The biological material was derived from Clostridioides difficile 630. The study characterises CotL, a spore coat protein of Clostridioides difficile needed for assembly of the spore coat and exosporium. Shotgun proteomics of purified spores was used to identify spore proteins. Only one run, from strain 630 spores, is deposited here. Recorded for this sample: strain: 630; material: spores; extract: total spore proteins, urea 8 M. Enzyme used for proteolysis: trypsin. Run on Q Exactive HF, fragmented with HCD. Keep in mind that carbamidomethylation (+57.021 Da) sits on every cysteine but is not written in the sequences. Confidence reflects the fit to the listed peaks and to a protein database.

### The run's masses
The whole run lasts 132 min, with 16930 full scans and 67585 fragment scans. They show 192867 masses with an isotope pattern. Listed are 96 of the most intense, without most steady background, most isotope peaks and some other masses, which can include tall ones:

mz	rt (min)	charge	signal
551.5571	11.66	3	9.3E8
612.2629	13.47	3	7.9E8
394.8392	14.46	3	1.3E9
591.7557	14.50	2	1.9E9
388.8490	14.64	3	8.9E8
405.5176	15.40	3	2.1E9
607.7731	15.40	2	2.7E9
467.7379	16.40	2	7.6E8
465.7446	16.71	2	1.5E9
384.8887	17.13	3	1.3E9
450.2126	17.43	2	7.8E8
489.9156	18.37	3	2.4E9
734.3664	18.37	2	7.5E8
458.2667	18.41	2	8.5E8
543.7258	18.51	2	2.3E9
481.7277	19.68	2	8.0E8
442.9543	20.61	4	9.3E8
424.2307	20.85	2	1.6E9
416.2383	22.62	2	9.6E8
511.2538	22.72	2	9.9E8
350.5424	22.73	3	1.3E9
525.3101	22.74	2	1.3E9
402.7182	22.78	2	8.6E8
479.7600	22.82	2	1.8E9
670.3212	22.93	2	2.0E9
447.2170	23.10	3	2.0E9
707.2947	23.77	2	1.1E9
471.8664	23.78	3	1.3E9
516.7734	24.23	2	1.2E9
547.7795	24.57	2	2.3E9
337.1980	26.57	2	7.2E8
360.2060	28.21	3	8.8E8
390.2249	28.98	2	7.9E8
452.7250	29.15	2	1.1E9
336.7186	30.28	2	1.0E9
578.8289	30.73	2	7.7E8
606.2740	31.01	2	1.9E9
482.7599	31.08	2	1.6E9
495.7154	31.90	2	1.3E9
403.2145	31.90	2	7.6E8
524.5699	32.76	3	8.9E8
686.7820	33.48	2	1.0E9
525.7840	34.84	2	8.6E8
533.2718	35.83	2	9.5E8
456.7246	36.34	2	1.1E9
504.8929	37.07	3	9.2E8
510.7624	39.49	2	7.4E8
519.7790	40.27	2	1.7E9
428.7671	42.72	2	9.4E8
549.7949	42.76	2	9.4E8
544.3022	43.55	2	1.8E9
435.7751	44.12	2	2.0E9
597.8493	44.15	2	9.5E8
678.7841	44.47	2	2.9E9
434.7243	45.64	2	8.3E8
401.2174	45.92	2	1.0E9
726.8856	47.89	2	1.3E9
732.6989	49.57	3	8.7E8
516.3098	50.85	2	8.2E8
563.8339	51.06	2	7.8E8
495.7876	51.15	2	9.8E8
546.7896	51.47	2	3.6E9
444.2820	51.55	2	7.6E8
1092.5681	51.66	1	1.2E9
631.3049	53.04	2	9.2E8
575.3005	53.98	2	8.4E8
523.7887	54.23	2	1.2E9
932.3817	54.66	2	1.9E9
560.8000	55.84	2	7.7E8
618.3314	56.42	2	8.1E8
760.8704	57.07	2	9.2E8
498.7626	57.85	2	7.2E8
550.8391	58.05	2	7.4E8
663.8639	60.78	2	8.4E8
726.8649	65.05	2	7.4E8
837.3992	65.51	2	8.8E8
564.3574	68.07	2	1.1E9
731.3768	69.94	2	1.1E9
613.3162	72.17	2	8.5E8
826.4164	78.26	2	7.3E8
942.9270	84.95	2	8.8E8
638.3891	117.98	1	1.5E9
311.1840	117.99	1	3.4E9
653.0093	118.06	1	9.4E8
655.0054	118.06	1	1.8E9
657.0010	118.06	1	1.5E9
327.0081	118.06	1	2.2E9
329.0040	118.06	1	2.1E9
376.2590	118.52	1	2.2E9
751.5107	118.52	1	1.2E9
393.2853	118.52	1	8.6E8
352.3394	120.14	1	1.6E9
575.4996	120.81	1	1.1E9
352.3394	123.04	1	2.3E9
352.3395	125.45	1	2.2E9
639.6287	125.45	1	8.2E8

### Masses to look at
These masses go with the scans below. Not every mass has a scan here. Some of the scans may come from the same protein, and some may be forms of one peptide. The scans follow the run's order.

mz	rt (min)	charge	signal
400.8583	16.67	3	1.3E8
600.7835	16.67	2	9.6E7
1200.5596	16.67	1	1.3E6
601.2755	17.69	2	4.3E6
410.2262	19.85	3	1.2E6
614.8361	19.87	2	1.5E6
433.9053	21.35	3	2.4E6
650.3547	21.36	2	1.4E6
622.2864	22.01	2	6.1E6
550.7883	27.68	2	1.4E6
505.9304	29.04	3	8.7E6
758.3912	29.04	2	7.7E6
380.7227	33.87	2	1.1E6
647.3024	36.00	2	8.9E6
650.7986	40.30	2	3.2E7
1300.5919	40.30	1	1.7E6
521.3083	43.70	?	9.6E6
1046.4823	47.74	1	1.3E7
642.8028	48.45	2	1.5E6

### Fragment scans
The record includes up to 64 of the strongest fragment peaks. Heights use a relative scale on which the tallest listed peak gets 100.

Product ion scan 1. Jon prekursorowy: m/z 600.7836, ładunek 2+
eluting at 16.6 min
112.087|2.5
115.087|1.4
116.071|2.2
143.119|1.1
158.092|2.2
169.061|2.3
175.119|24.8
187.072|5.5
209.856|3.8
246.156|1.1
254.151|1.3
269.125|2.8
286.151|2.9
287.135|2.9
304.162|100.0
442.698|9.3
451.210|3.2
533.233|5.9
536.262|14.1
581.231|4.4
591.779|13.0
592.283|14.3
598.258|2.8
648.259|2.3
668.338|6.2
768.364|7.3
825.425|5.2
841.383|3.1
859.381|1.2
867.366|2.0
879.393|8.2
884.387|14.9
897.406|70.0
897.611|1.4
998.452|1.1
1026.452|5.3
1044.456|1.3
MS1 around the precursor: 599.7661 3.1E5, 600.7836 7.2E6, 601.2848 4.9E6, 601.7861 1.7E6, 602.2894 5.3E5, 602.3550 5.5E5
Peak assignments: 304.162 y2, 897.406 b8, 175.119 y1, 884.387 y7-NH3, 592.283 prec-H2O²⁺+i, 536.262 y9²⁺, 591.779 prec-H2O²⁺, 442.698 y7-NH3²⁺, 879.393 b8-H2O, 668.338 b6, 533.233 y4, 187.072 b2, 1026.452 b9, 451.210 y7²⁺, 287.135 y2-NH3, 286.151 y2-H2O, 598.258 int(PRDND), 112.087 R-NH3 immonium, 169.061 b2-H2O, 648.259 y5, 158.092 y1-NH3, 998.452 a9
Suggested sequence: EGIPRDNDER (99%)
From: Bifunctional carbon monoxide dehydrogenase/acetyl-CoA synthase, methyltransferase subunit (CD630_07270, Q189S6)

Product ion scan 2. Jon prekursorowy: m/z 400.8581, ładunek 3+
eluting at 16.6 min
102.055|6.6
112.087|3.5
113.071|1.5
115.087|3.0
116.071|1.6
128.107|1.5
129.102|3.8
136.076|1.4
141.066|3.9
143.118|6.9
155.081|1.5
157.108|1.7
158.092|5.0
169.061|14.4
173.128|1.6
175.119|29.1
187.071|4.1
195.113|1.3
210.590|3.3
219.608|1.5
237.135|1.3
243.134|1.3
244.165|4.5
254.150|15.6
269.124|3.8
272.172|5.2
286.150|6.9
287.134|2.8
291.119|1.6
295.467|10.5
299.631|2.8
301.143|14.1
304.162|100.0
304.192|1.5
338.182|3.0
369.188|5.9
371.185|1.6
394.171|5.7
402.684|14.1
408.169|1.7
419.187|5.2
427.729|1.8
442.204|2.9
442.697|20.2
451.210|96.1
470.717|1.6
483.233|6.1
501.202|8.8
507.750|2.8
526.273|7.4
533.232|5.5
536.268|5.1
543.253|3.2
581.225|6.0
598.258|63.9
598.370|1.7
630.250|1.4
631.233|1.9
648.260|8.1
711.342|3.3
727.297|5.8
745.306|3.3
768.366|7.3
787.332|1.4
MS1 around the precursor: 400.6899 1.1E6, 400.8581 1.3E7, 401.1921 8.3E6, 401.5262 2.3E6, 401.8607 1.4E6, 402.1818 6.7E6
The same neutral mass as scan 1, in a different charge state and at about the same time. Shared peaks include that scan's b2, y1, y2, y4, y5, y7²⁺ and y9²⁺.
Peak assignments: 304.162 y2, 451.210 y7²⁺, 598.258 int(PRDND), 175.119 y1, 442.697 y7-NH3²⁺, 169.061 b2-H2O, 301.143 y7³⁺, 402.684 y6²⁺, 648.260 y5, 286.150 y2-H2O, 102.055 a1, 483.233 int(PRDN), 369.188 int(PRD), 727.297 int(PRDNDE), 394.171 y6-NH3²⁺, 533.232 y4, 419.187 y3, 536.268 y9²⁺, 158.092 y1-NH3, 187.071 b2, 112.087 R-NH3 immonium, 442.204 y7-H2O²⁺, 507.750 y8²⁺, 287.134 y2-NH3, 631.233 y5-NH3, 157.108 y1-H2O, 787.332 y6-NH3, 630.250 y5-H2O
Suggested sequence: EGIPRDNDER (99%)
From: Bifunctional carbon monoxide dehydrogenase/acetyl-CoA synthase, methyltransferase subunit (CD630_07270, Q189S6)

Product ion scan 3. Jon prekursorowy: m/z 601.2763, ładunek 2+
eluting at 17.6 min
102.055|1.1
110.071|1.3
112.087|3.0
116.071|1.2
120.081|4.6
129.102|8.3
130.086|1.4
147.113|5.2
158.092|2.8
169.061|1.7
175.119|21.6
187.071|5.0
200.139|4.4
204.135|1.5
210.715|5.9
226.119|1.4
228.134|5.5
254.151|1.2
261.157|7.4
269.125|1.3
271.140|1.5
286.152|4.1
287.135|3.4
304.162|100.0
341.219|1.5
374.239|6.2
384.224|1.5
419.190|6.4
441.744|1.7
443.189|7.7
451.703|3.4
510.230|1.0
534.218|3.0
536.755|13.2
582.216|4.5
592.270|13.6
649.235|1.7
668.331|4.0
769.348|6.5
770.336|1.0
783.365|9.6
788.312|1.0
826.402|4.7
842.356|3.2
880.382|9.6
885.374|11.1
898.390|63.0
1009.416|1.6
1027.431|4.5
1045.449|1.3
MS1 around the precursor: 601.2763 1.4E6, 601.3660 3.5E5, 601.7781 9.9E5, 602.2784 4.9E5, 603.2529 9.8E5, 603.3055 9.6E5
Compared with scan 1, this peptide measures about 0.99 Da heavier. Shared peaks include scan 1's b2, b6, y1 and y2. Moved by the same mass, divided by the ion's charge: that scan's b8 to 898.390, b9 to 1027.431, y4 to 534.218, y5 to 649.235, y7²⁺ to 451.703.
Peak assignments: 304.162 y2, 898.390 b8, 175.119 y1, 592.270 prec-H2O²⁺, 536.755 y9²⁺, 885.374 y7-NH3, 880.382 b8-H2O, 783.365 b7, 443.189 y7-NH3²⁺, 419.190 y3, 187.071 b2, 1027.431 b9, 286.152 y2-H2O, 668.331 b6, 287.135 y2-NH3, 451.703 y7²⁺, 534.218 y4, 112.087 R-NH3 immonium, 158.092 y1-NH3, 169.061 b2-H2O, 649.235 y5, 1009.416 b9-H2O, 102.055 a1, 788.312 y6-NH3
Suggested sequence: EGIPRDN[+0.9840]DER (99%)
From: Bifunctional carbon monoxide dehydrogenase/acetyl-CoA synthase, methyltransferase subunit (CD630_07270, Q189S6)

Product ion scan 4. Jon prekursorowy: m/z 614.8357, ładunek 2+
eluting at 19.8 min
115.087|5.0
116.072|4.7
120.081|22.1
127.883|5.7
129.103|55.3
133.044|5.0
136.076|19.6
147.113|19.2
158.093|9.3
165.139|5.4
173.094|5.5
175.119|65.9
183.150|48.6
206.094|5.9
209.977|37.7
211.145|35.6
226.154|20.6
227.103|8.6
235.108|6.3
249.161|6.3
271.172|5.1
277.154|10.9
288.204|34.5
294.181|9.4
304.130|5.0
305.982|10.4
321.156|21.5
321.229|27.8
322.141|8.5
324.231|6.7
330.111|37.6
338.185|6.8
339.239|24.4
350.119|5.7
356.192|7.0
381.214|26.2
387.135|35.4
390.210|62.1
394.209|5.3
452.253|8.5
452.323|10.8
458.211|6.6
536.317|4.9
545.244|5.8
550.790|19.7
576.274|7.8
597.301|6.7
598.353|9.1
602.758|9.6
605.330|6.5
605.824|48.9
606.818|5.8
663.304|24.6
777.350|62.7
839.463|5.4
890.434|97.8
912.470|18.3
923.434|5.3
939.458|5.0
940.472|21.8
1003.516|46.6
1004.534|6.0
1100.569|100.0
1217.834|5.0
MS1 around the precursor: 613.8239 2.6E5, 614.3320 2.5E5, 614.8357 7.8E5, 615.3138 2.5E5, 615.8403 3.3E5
Peak assignments: 1100.569 y11, 890.434 y9, 175.119 y1, 777.350 y8, 390.210 y4, 183.150 int(PI-CO), 1003.516 y10, 211.145 int(PI), 321.229 b3-H2O, 663.304 y7, 339.239 b3, 226.154 b2, 550.790 y11²⁺, 452.323 b4, 158.093 y1-NH3, 576.274 y6, 839.463 b8
Suggested sequence: KPIINSADAGSR (99%)
From: Bifunctional carbon monoxide dehydrogenase/acetyl-CoA synthase, methyltransferase subunit (CD630_07270, Q189S6)

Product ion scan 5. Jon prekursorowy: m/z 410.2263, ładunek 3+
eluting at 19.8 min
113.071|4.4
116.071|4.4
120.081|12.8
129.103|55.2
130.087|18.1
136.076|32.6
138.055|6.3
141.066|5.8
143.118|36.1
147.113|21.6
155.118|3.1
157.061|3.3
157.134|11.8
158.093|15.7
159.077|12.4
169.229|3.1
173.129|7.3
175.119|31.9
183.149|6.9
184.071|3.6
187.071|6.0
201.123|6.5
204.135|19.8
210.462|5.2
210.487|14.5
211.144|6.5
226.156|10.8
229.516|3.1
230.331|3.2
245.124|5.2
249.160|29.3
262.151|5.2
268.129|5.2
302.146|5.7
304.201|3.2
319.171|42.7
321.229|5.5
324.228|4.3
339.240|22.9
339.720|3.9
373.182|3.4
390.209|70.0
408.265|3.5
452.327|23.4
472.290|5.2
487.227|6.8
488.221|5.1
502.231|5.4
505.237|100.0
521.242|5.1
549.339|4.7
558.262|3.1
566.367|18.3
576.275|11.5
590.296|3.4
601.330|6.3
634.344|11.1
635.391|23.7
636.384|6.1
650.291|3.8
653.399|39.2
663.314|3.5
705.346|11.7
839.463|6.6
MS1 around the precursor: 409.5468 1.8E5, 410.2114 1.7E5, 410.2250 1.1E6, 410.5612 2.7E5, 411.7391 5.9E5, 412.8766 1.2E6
Same neutral mass as scan 4, at another charge and at about the same time. Shared peaks include that scan's b2, b3, b4, b8, y1, y4 and y6.
Peak assignments: 505.237 y5, 390.209 y4, 319.171 y3, 653.399 b6, 175.119 y1, 635.391 b6-H2O, 452.327 b4, 339.240 b3, 566.367 b5, 158.093 y1-NH3, 159.077 int(SA), 576.275 y6, 226.156 b2, 183.149 int(PI-CO), 487.227 y5-H2O, 839.463 b8, 211.144 int(PI), 187.071 int(AD), 141.066 int(SA-H2O), 302.146 y3-NH3, 321.229 b3-H2O, 245.124 y2-NH3, 262.151 y2, 549.339 b5-NH3, 324.228 int(PII), 373.182 y4-NH3, 558.262 y6-H2O
Suggested sequence: KPIINSADAGSR (99%)
From: Bifunctional carbon monoxide dehydrogenase/acetyl-CoA synthase, methyltransferase subunit (CD630_07270, Q189S6)

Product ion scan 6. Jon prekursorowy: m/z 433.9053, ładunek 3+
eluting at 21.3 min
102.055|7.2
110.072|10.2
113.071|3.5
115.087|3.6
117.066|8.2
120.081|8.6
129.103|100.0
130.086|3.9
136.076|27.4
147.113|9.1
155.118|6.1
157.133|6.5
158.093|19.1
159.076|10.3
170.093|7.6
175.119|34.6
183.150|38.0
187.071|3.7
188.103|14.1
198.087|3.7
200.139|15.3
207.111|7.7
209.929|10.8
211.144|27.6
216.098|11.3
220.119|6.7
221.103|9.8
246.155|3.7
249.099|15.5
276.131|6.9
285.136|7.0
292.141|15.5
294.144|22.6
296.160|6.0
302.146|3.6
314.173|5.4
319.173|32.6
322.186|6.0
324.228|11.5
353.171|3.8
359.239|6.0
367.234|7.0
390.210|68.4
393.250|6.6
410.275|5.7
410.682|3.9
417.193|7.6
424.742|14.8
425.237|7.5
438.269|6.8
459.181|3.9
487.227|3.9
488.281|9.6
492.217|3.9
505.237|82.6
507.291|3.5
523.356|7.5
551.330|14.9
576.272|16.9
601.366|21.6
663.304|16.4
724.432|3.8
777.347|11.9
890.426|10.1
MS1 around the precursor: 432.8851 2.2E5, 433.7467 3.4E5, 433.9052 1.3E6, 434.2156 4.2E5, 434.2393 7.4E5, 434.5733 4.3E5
Against scan 5, this peptide measures about 71.04 Da heavier. The peaks in common include that scan's y1, y3, y4, y5 and y6. Shifted by that mass: scan 5's b3 to 410.275 (b4 here), b4 to 523.356 (b5 here), b6 to 724.432 (b7 here).
Peak assignments: 505.237 y5, 390.210 y4, 175.119 y1, 319.173 y3, 158.093 y1-NH3, 576.272 y6, 663.304 y7, 200.139 b2, 777.347 y8, 324.228 int(PII), 216.098 int(AGS), 890.426 y9, 523.356 b5, 438.269 int(PIIN), 393.250 b4-NH3, 410.275 b4, 487.227 y5-H2O, 724.432 b7, 198.087 int(AGS-H2O), 302.146 y3-NH3
Suggested sequence: AKPIINSADAGSR (99%)
From: Bifunctional carbon monoxide dehydrogenase/acetyl-CoA synthase, methyltransferase subunit (CD630_07270, Q189S6)

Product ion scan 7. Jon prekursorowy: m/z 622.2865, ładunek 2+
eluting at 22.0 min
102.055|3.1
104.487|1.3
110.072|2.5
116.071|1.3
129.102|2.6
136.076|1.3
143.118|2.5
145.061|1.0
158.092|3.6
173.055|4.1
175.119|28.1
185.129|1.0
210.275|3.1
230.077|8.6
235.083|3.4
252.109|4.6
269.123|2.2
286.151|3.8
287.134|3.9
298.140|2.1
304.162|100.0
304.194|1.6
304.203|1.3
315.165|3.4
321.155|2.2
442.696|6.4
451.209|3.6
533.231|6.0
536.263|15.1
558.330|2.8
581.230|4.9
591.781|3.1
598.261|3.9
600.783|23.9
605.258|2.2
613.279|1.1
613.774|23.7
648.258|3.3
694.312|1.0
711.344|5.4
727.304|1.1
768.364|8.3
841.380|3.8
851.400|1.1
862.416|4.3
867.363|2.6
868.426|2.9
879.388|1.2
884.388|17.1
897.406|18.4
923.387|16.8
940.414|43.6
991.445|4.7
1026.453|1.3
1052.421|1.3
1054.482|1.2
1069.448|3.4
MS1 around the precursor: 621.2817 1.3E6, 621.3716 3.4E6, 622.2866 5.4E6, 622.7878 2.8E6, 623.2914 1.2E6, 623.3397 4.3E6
Relative to scan 1, this peptide measures about 43.01 Da heavier. The peaks in common include scan 1's y1, y2, y4, y5, y7²⁺ and y9²⁺. Shifted by that mass: that scan's b2 to 230.077, b6 to 711.344, b8 to 940.414, b9 to 1069.448.
Peak assignments: 304.162 y2, 940.414 b8, 175.119 y1, 613.774 prec-NH3²⁺, 884.388 y7-NH3, 923.387 b8-NH3, 536.263 y9²⁺, 230.077 b2, 442.696 y7-NH3²⁺, 533.231 y4, 711.344 b6, 173.055 b1, 287.134 y2-NH3, 598.261 int(PRDND), 286.151 y2-H2O, 451.209 y7²⁺, 158.092 y1-NH3, 1069.448 b9, 315.165 a3, 648.258 y5, 102.055 E immonium, 1052.421 b9-NH3, 1054.482 y9-NH3, 613.279 prec-H2O²⁺, 727.304 int(PRDNDE), 145.061 a1, 694.312 b6-NH3
Suggested sequence: [+43.0058]-EGIPRDNDER (90%)
From: Bifunctional carbon monoxide dehydrogenase/acetyl-CoA synthase, methyltransferase subunit (CD630_07270, Q189S6)

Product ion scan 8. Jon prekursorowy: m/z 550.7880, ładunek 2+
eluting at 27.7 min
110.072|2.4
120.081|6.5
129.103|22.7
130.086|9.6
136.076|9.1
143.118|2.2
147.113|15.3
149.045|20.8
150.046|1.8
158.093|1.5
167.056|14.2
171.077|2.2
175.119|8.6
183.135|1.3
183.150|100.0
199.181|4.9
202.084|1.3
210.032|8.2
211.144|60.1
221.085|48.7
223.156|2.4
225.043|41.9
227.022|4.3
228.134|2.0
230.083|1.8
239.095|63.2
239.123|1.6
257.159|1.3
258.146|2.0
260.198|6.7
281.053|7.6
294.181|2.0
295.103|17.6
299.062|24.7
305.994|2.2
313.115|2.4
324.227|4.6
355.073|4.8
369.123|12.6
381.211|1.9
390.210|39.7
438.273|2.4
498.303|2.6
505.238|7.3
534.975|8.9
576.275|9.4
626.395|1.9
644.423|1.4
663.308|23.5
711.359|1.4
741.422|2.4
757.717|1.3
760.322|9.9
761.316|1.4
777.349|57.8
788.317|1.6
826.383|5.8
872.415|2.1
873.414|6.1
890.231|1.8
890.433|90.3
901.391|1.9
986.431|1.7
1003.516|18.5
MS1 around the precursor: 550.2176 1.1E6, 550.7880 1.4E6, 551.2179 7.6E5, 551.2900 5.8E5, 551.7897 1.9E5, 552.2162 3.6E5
Relative to scan 4, the neutral mass is about 128.10 Da lighter. Recurring here: scan 4's y1, y4, y6, y7, y8, y9 and y10. Moved by the same mass: that scan's b3 to 211.144 (b2 here), b4 to 324.227 (b3 here).
Peak assignments: 183.150 a2, 890.433 y9, 211.144 b2, 777.349 y8, 390.210 y4, 663.308 y7, 1003.516 y10, 760.322 y8-NH3, 576.275 y6, 175.119 y1, 505.238 y5, 873.414 y9-NH3, 324.227 b3, 438.273 b4, 872.415 y9-H2O, 228.134 int(IN), 158.093 y1-NH3, 202.084 int(NS)
Suggested sequence: PIINSADAGSR (99%)
From: Bifunctional carbon monoxide dehydrogenase/acetyl-CoA synthase, methyltransferase subunit (CD630_07270, Q189S6)

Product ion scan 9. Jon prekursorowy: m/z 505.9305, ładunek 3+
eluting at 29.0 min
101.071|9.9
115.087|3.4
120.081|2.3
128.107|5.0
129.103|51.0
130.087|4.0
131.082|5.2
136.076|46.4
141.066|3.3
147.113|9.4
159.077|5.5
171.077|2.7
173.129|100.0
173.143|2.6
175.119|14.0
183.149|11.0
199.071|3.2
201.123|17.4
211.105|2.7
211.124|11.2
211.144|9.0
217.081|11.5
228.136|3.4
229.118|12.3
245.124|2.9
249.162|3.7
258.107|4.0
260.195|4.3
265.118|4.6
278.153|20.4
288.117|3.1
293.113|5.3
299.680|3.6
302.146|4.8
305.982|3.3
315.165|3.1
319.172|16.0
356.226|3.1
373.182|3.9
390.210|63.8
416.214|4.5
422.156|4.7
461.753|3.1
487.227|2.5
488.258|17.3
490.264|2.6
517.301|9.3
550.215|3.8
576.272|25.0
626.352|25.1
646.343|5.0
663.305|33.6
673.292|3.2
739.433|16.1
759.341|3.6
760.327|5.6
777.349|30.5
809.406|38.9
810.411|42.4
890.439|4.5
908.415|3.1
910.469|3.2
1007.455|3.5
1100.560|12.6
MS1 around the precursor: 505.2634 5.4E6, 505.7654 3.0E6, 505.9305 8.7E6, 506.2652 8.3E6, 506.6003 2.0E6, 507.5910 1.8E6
Relative to scan 6, this peptide measures about 216.08 Da heavier. The peaks in common include that scan's y1, y3, y4, y6, y7, y8 and y9. Shifted by that mass: that scan's b2 to 416.214 (b4 here), b4 to 626.352 (b6 here), b5 to 739.433 (b7 here).
Peak assignments: 390.210 y4, 663.305 y7, 777.349 y8, 626.352 b6, 576.272 y6, 739.433 b7, 319.172 y3, 175.119 y1, 1100.560 y11, 217.081 b2, 760.327 y8-NH3, 302.146 y3-NH3, 416.214 b4, 890.439 y9, 258.107 int(ADA), 373.182 y4-NH3, 759.341 y8-H2O, 199.071 b2-H2O, 288.117 b3, 461.753 b9-H2O²⁺, 315.165 int(N[+0.9840]AK), 245.124 y2-NH3, 487.227 y5-H2O
Suggested sequence: TN[+0.9840]AKPIINSADAGSR (98%)
From: Bifunctional carbon monoxide dehydrogenase/acetyl-CoA synthase, methyltransferase subunit (CD630_07270, Q189S6)

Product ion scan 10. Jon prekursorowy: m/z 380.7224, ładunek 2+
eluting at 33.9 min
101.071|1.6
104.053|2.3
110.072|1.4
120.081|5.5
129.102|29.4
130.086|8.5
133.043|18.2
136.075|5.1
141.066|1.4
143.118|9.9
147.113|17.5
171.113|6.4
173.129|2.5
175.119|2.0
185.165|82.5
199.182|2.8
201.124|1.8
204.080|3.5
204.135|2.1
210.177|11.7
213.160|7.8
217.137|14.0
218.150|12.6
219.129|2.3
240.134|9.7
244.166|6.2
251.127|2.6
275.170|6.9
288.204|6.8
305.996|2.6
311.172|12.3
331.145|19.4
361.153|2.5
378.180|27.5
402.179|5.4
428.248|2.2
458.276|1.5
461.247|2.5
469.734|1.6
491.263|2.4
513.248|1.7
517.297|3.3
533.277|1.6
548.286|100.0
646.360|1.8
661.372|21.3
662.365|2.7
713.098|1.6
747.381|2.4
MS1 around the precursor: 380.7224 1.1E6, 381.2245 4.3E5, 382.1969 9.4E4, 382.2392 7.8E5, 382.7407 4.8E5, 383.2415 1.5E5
Peak assignments: 548.286 y5, 185.165 a2, 129.102 y1-H2O, 378.180 y3, 661.372 y6, 331.145 int(GLC), 133.043 C(cam) immonium, 147.113 y1, 218.150 y2, 143.118 int(IG-CO), 130.086 y1-NH3, 213.160 b2, 171.113 int(IG), 402.179 int(GLCA), 361.153 y3-NH3, 491.263 y4, 201.124 y2-NH3
Suggested sequence: VIGLCAK (99%)
From: Bifunctional carbon monoxide dehydrogenase/acetyl-CoA synthase, methyltransferase subunit (CD630_07270, Q189S6)

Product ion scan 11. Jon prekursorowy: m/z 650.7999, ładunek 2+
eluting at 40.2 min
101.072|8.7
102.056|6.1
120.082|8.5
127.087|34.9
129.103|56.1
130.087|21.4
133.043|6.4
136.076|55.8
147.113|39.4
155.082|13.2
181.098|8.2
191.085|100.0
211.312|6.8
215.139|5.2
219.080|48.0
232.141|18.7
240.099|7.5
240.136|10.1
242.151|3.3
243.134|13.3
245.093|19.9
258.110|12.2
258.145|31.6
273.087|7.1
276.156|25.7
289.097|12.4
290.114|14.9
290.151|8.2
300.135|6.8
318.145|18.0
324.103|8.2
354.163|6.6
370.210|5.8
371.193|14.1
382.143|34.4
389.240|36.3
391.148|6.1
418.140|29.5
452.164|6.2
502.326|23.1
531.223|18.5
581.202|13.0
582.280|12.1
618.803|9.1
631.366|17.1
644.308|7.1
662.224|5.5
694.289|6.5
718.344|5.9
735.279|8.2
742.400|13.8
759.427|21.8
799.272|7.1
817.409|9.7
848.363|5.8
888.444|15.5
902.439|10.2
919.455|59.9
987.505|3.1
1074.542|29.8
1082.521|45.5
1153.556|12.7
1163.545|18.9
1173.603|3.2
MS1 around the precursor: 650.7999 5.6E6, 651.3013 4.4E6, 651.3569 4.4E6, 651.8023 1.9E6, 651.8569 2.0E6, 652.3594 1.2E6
Peak assignments: 191.085 a2, 919.455 y7, 129.103 y1-H2O, 136.076 Y immonium, 219.080 b2, 1082.521 y8, 147.113 y1, 389.240 y3, 382.143 b3, 258.145 y2-H2O, 418.140 int(CQE), 276.156 y2, 502.326 y4, 759.427 y6, 130.087 y1-NH3, 531.223 int(CQEI), 318.145 b3-CH4SO, 631.366 y5, 371.193 int(QEI), 742.400 y6-NH3, 243.134 int(EI), 155.082 b2-CH4SO, 581.202 int(YCQE), 1153.556 y9, 289.097 int(CQ), 258.110 int(QE), 618.803 prec-CH4SO²⁺, 101.072 Q immonium, 735.279 b6-CH4SO, 324.103 int(YC), 240.099 int(QE-H2O), 799.272 b6, 133.043 C(cam) immonium, 102.056 E immonium, 848.363 b7-CH4SO, 215.139 int(EI-CO)
Suggested sequence: M[+15.9949]AYCQEILEK (99%)
From: Bifunctional carbon monoxide dehydrogenase/acetyl-CoA synthase, methyltransferase subunit (CD630_07270, Q189S6)

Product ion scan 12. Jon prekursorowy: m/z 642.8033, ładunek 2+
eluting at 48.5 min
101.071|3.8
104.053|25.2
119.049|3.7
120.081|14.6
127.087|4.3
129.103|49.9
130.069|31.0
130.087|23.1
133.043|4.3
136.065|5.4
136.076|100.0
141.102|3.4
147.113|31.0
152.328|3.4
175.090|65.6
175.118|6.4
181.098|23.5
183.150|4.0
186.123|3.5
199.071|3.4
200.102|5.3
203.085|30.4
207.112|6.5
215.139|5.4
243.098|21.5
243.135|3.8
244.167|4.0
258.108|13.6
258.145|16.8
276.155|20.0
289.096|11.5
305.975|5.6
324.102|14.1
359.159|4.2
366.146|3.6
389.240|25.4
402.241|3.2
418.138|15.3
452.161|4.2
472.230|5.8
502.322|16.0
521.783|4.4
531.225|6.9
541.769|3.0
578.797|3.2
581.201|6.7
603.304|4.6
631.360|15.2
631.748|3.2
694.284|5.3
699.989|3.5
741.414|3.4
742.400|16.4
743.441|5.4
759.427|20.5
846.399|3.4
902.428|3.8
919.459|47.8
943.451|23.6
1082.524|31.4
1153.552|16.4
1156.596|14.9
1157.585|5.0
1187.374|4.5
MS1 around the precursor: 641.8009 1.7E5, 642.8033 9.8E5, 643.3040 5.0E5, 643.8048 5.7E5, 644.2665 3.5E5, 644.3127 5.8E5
Compared with scan 11, this peptide measures about 15.99 Da lighter. Recurring here: scan 11's y2, y3, y4, y5, y6, y7, y8 and y9. Shifted by that mass: scan 11's b2 to 203.085, b3 to 366.146.
Peak assignments: 136.076 Y immonium, 175.090 a2, 129.103 y1-H2O, 919.459 y7, 1082.524 y8, 147.113 y1, 203.085 b2, 389.240 y3, 104.053 M immonium, 130.087 y1-NH3, 759.427 y6, 276.155 y2, 258.145 y2-H2O, 742.400 y6-NH3, 1153.552 y9, 502.322 y4, 418.138 int(CQE), 631.360 y5, 324.102 int(YC), 258.108 int(QE), 289.096 int(CQ), 531.225 int(CQEI), 581.201 int(YCQE), 215.139 int(EI-CO), 133.043 C(cam) immonium, 452.161 int(YCQ), 243.135 int(EI), 101.071 Q immonium, 902.428 y7-NH3, 366.146 b3, 741.414 y6-H2O, 541.769 y8²⁺
Suggested sequence: MAYCQEILEK (99%)
From: Bifunctional carbon monoxide dehydrogenase/acetyl-CoA synthase, methyltransferase subunit (CD630_07270, Q189S6)

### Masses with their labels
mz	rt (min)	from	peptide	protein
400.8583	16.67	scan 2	EGIPRDNDER	Bifunctional carbon monoxide dehydrogenase/acetyl-CoA synthase, methyltransferase subunit (Q189S6)
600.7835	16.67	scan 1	EGIPRDNDER	Bifunctional carbon monoxide dehydrogenase/acetyl-CoA synthase, methyltransferase subunit (Q189S6)
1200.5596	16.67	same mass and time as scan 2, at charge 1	EGIPRDNDER	Bifunctional carbon monoxide dehydrogenase/acetyl-CoA synthase, methyltransferase subunit (Q189S6)
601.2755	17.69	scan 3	EGIPRDN[+0.9840]DER	Bifunctional carbon monoxide dehydrogenase/acetyl-CoA synthase, methyltransferase subunit (Q189S6)
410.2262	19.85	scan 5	KPIINSADAGSR	Bifunctional carbon monoxide dehydrogenase/acetyl-CoA synthase, methyltransferase subunit (Q189S6)
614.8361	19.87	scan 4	KPIINSADAGSR	Bifunctional carbon monoxide dehydrogenase/acetyl-CoA synthase, methyltransferase subunit (Q189S6)
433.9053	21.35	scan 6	AKPIINSADAGSR	Bifunctional carbon monoxide dehydrogenase/acetyl-CoA synthase, methyltransferase subunit (Q189S6)
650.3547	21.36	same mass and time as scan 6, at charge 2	AKPIINSADAGSR	Bifunctional carbon monoxide dehydrogenase/acetyl-CoA synthase, methyltransferase subunit (Q189S6)
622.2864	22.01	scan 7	[+43.0058]-EGIPRDNDER	Bifunctional carbon monoxide dehydrogenase/acetyl-CoA synthase, methyltransferase subunit (Q189S6)
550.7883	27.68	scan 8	PIINSADAGSR	Bifunctional carbon monoxide dehydrogenase/acetyl-CoA synthase, methyltransferase subunit (Q189S6)
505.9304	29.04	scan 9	TN[+0.9840]AKPIINSADAGSR	Bifunctional carbon monoxide dehydrogenase/acetyl-CoA synthase, methyltransferase subunit (Q189S6)
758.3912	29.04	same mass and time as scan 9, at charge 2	TN[+0.9840]AKPIINSADAGSR	Bifunctional carbon monoxide dehydrogenase/acetyl-CoA synthase, methyltransferase subunit (Q189S6)
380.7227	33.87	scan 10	VIGLCAK	Bifunctional carbon monoxide dehydrogenase/acetyl-CoA synthase, methyltransferase subunit (Q189S6)
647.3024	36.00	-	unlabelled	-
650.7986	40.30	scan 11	M[+15.9949]AYCQEILEK	Bifunctional carbon monoxide dehydrogenase/acetyl-CoA synthase, methyltransferase subunit (Q189S6)
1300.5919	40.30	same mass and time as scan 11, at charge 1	M[+15.9949]AYCQEILEK	Bifunctional carbon monoxide dehydrogenase/acetyl-CoA synthase, methyltransferase subunit (Q189S6)
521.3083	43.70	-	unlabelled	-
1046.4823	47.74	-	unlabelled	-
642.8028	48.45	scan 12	MAYCQEILEK	Bifunctional carbon monoxide dehydrogenase/acetyl-CoA synthase, methyltransferase subunit (Q189S6)

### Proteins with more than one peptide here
- Scans 1, 2, 3, 4, 5, 6, 7, 8, 9, 10, 11 and 12: 7 peptides of Bifunctional carbon monoxide dehydrogenase/acetyl-CoA synthase, methyltransferase subunit (CD630_07270, Q189S6). These scans cover residues 96-110 and 124-150 of its 268 residues.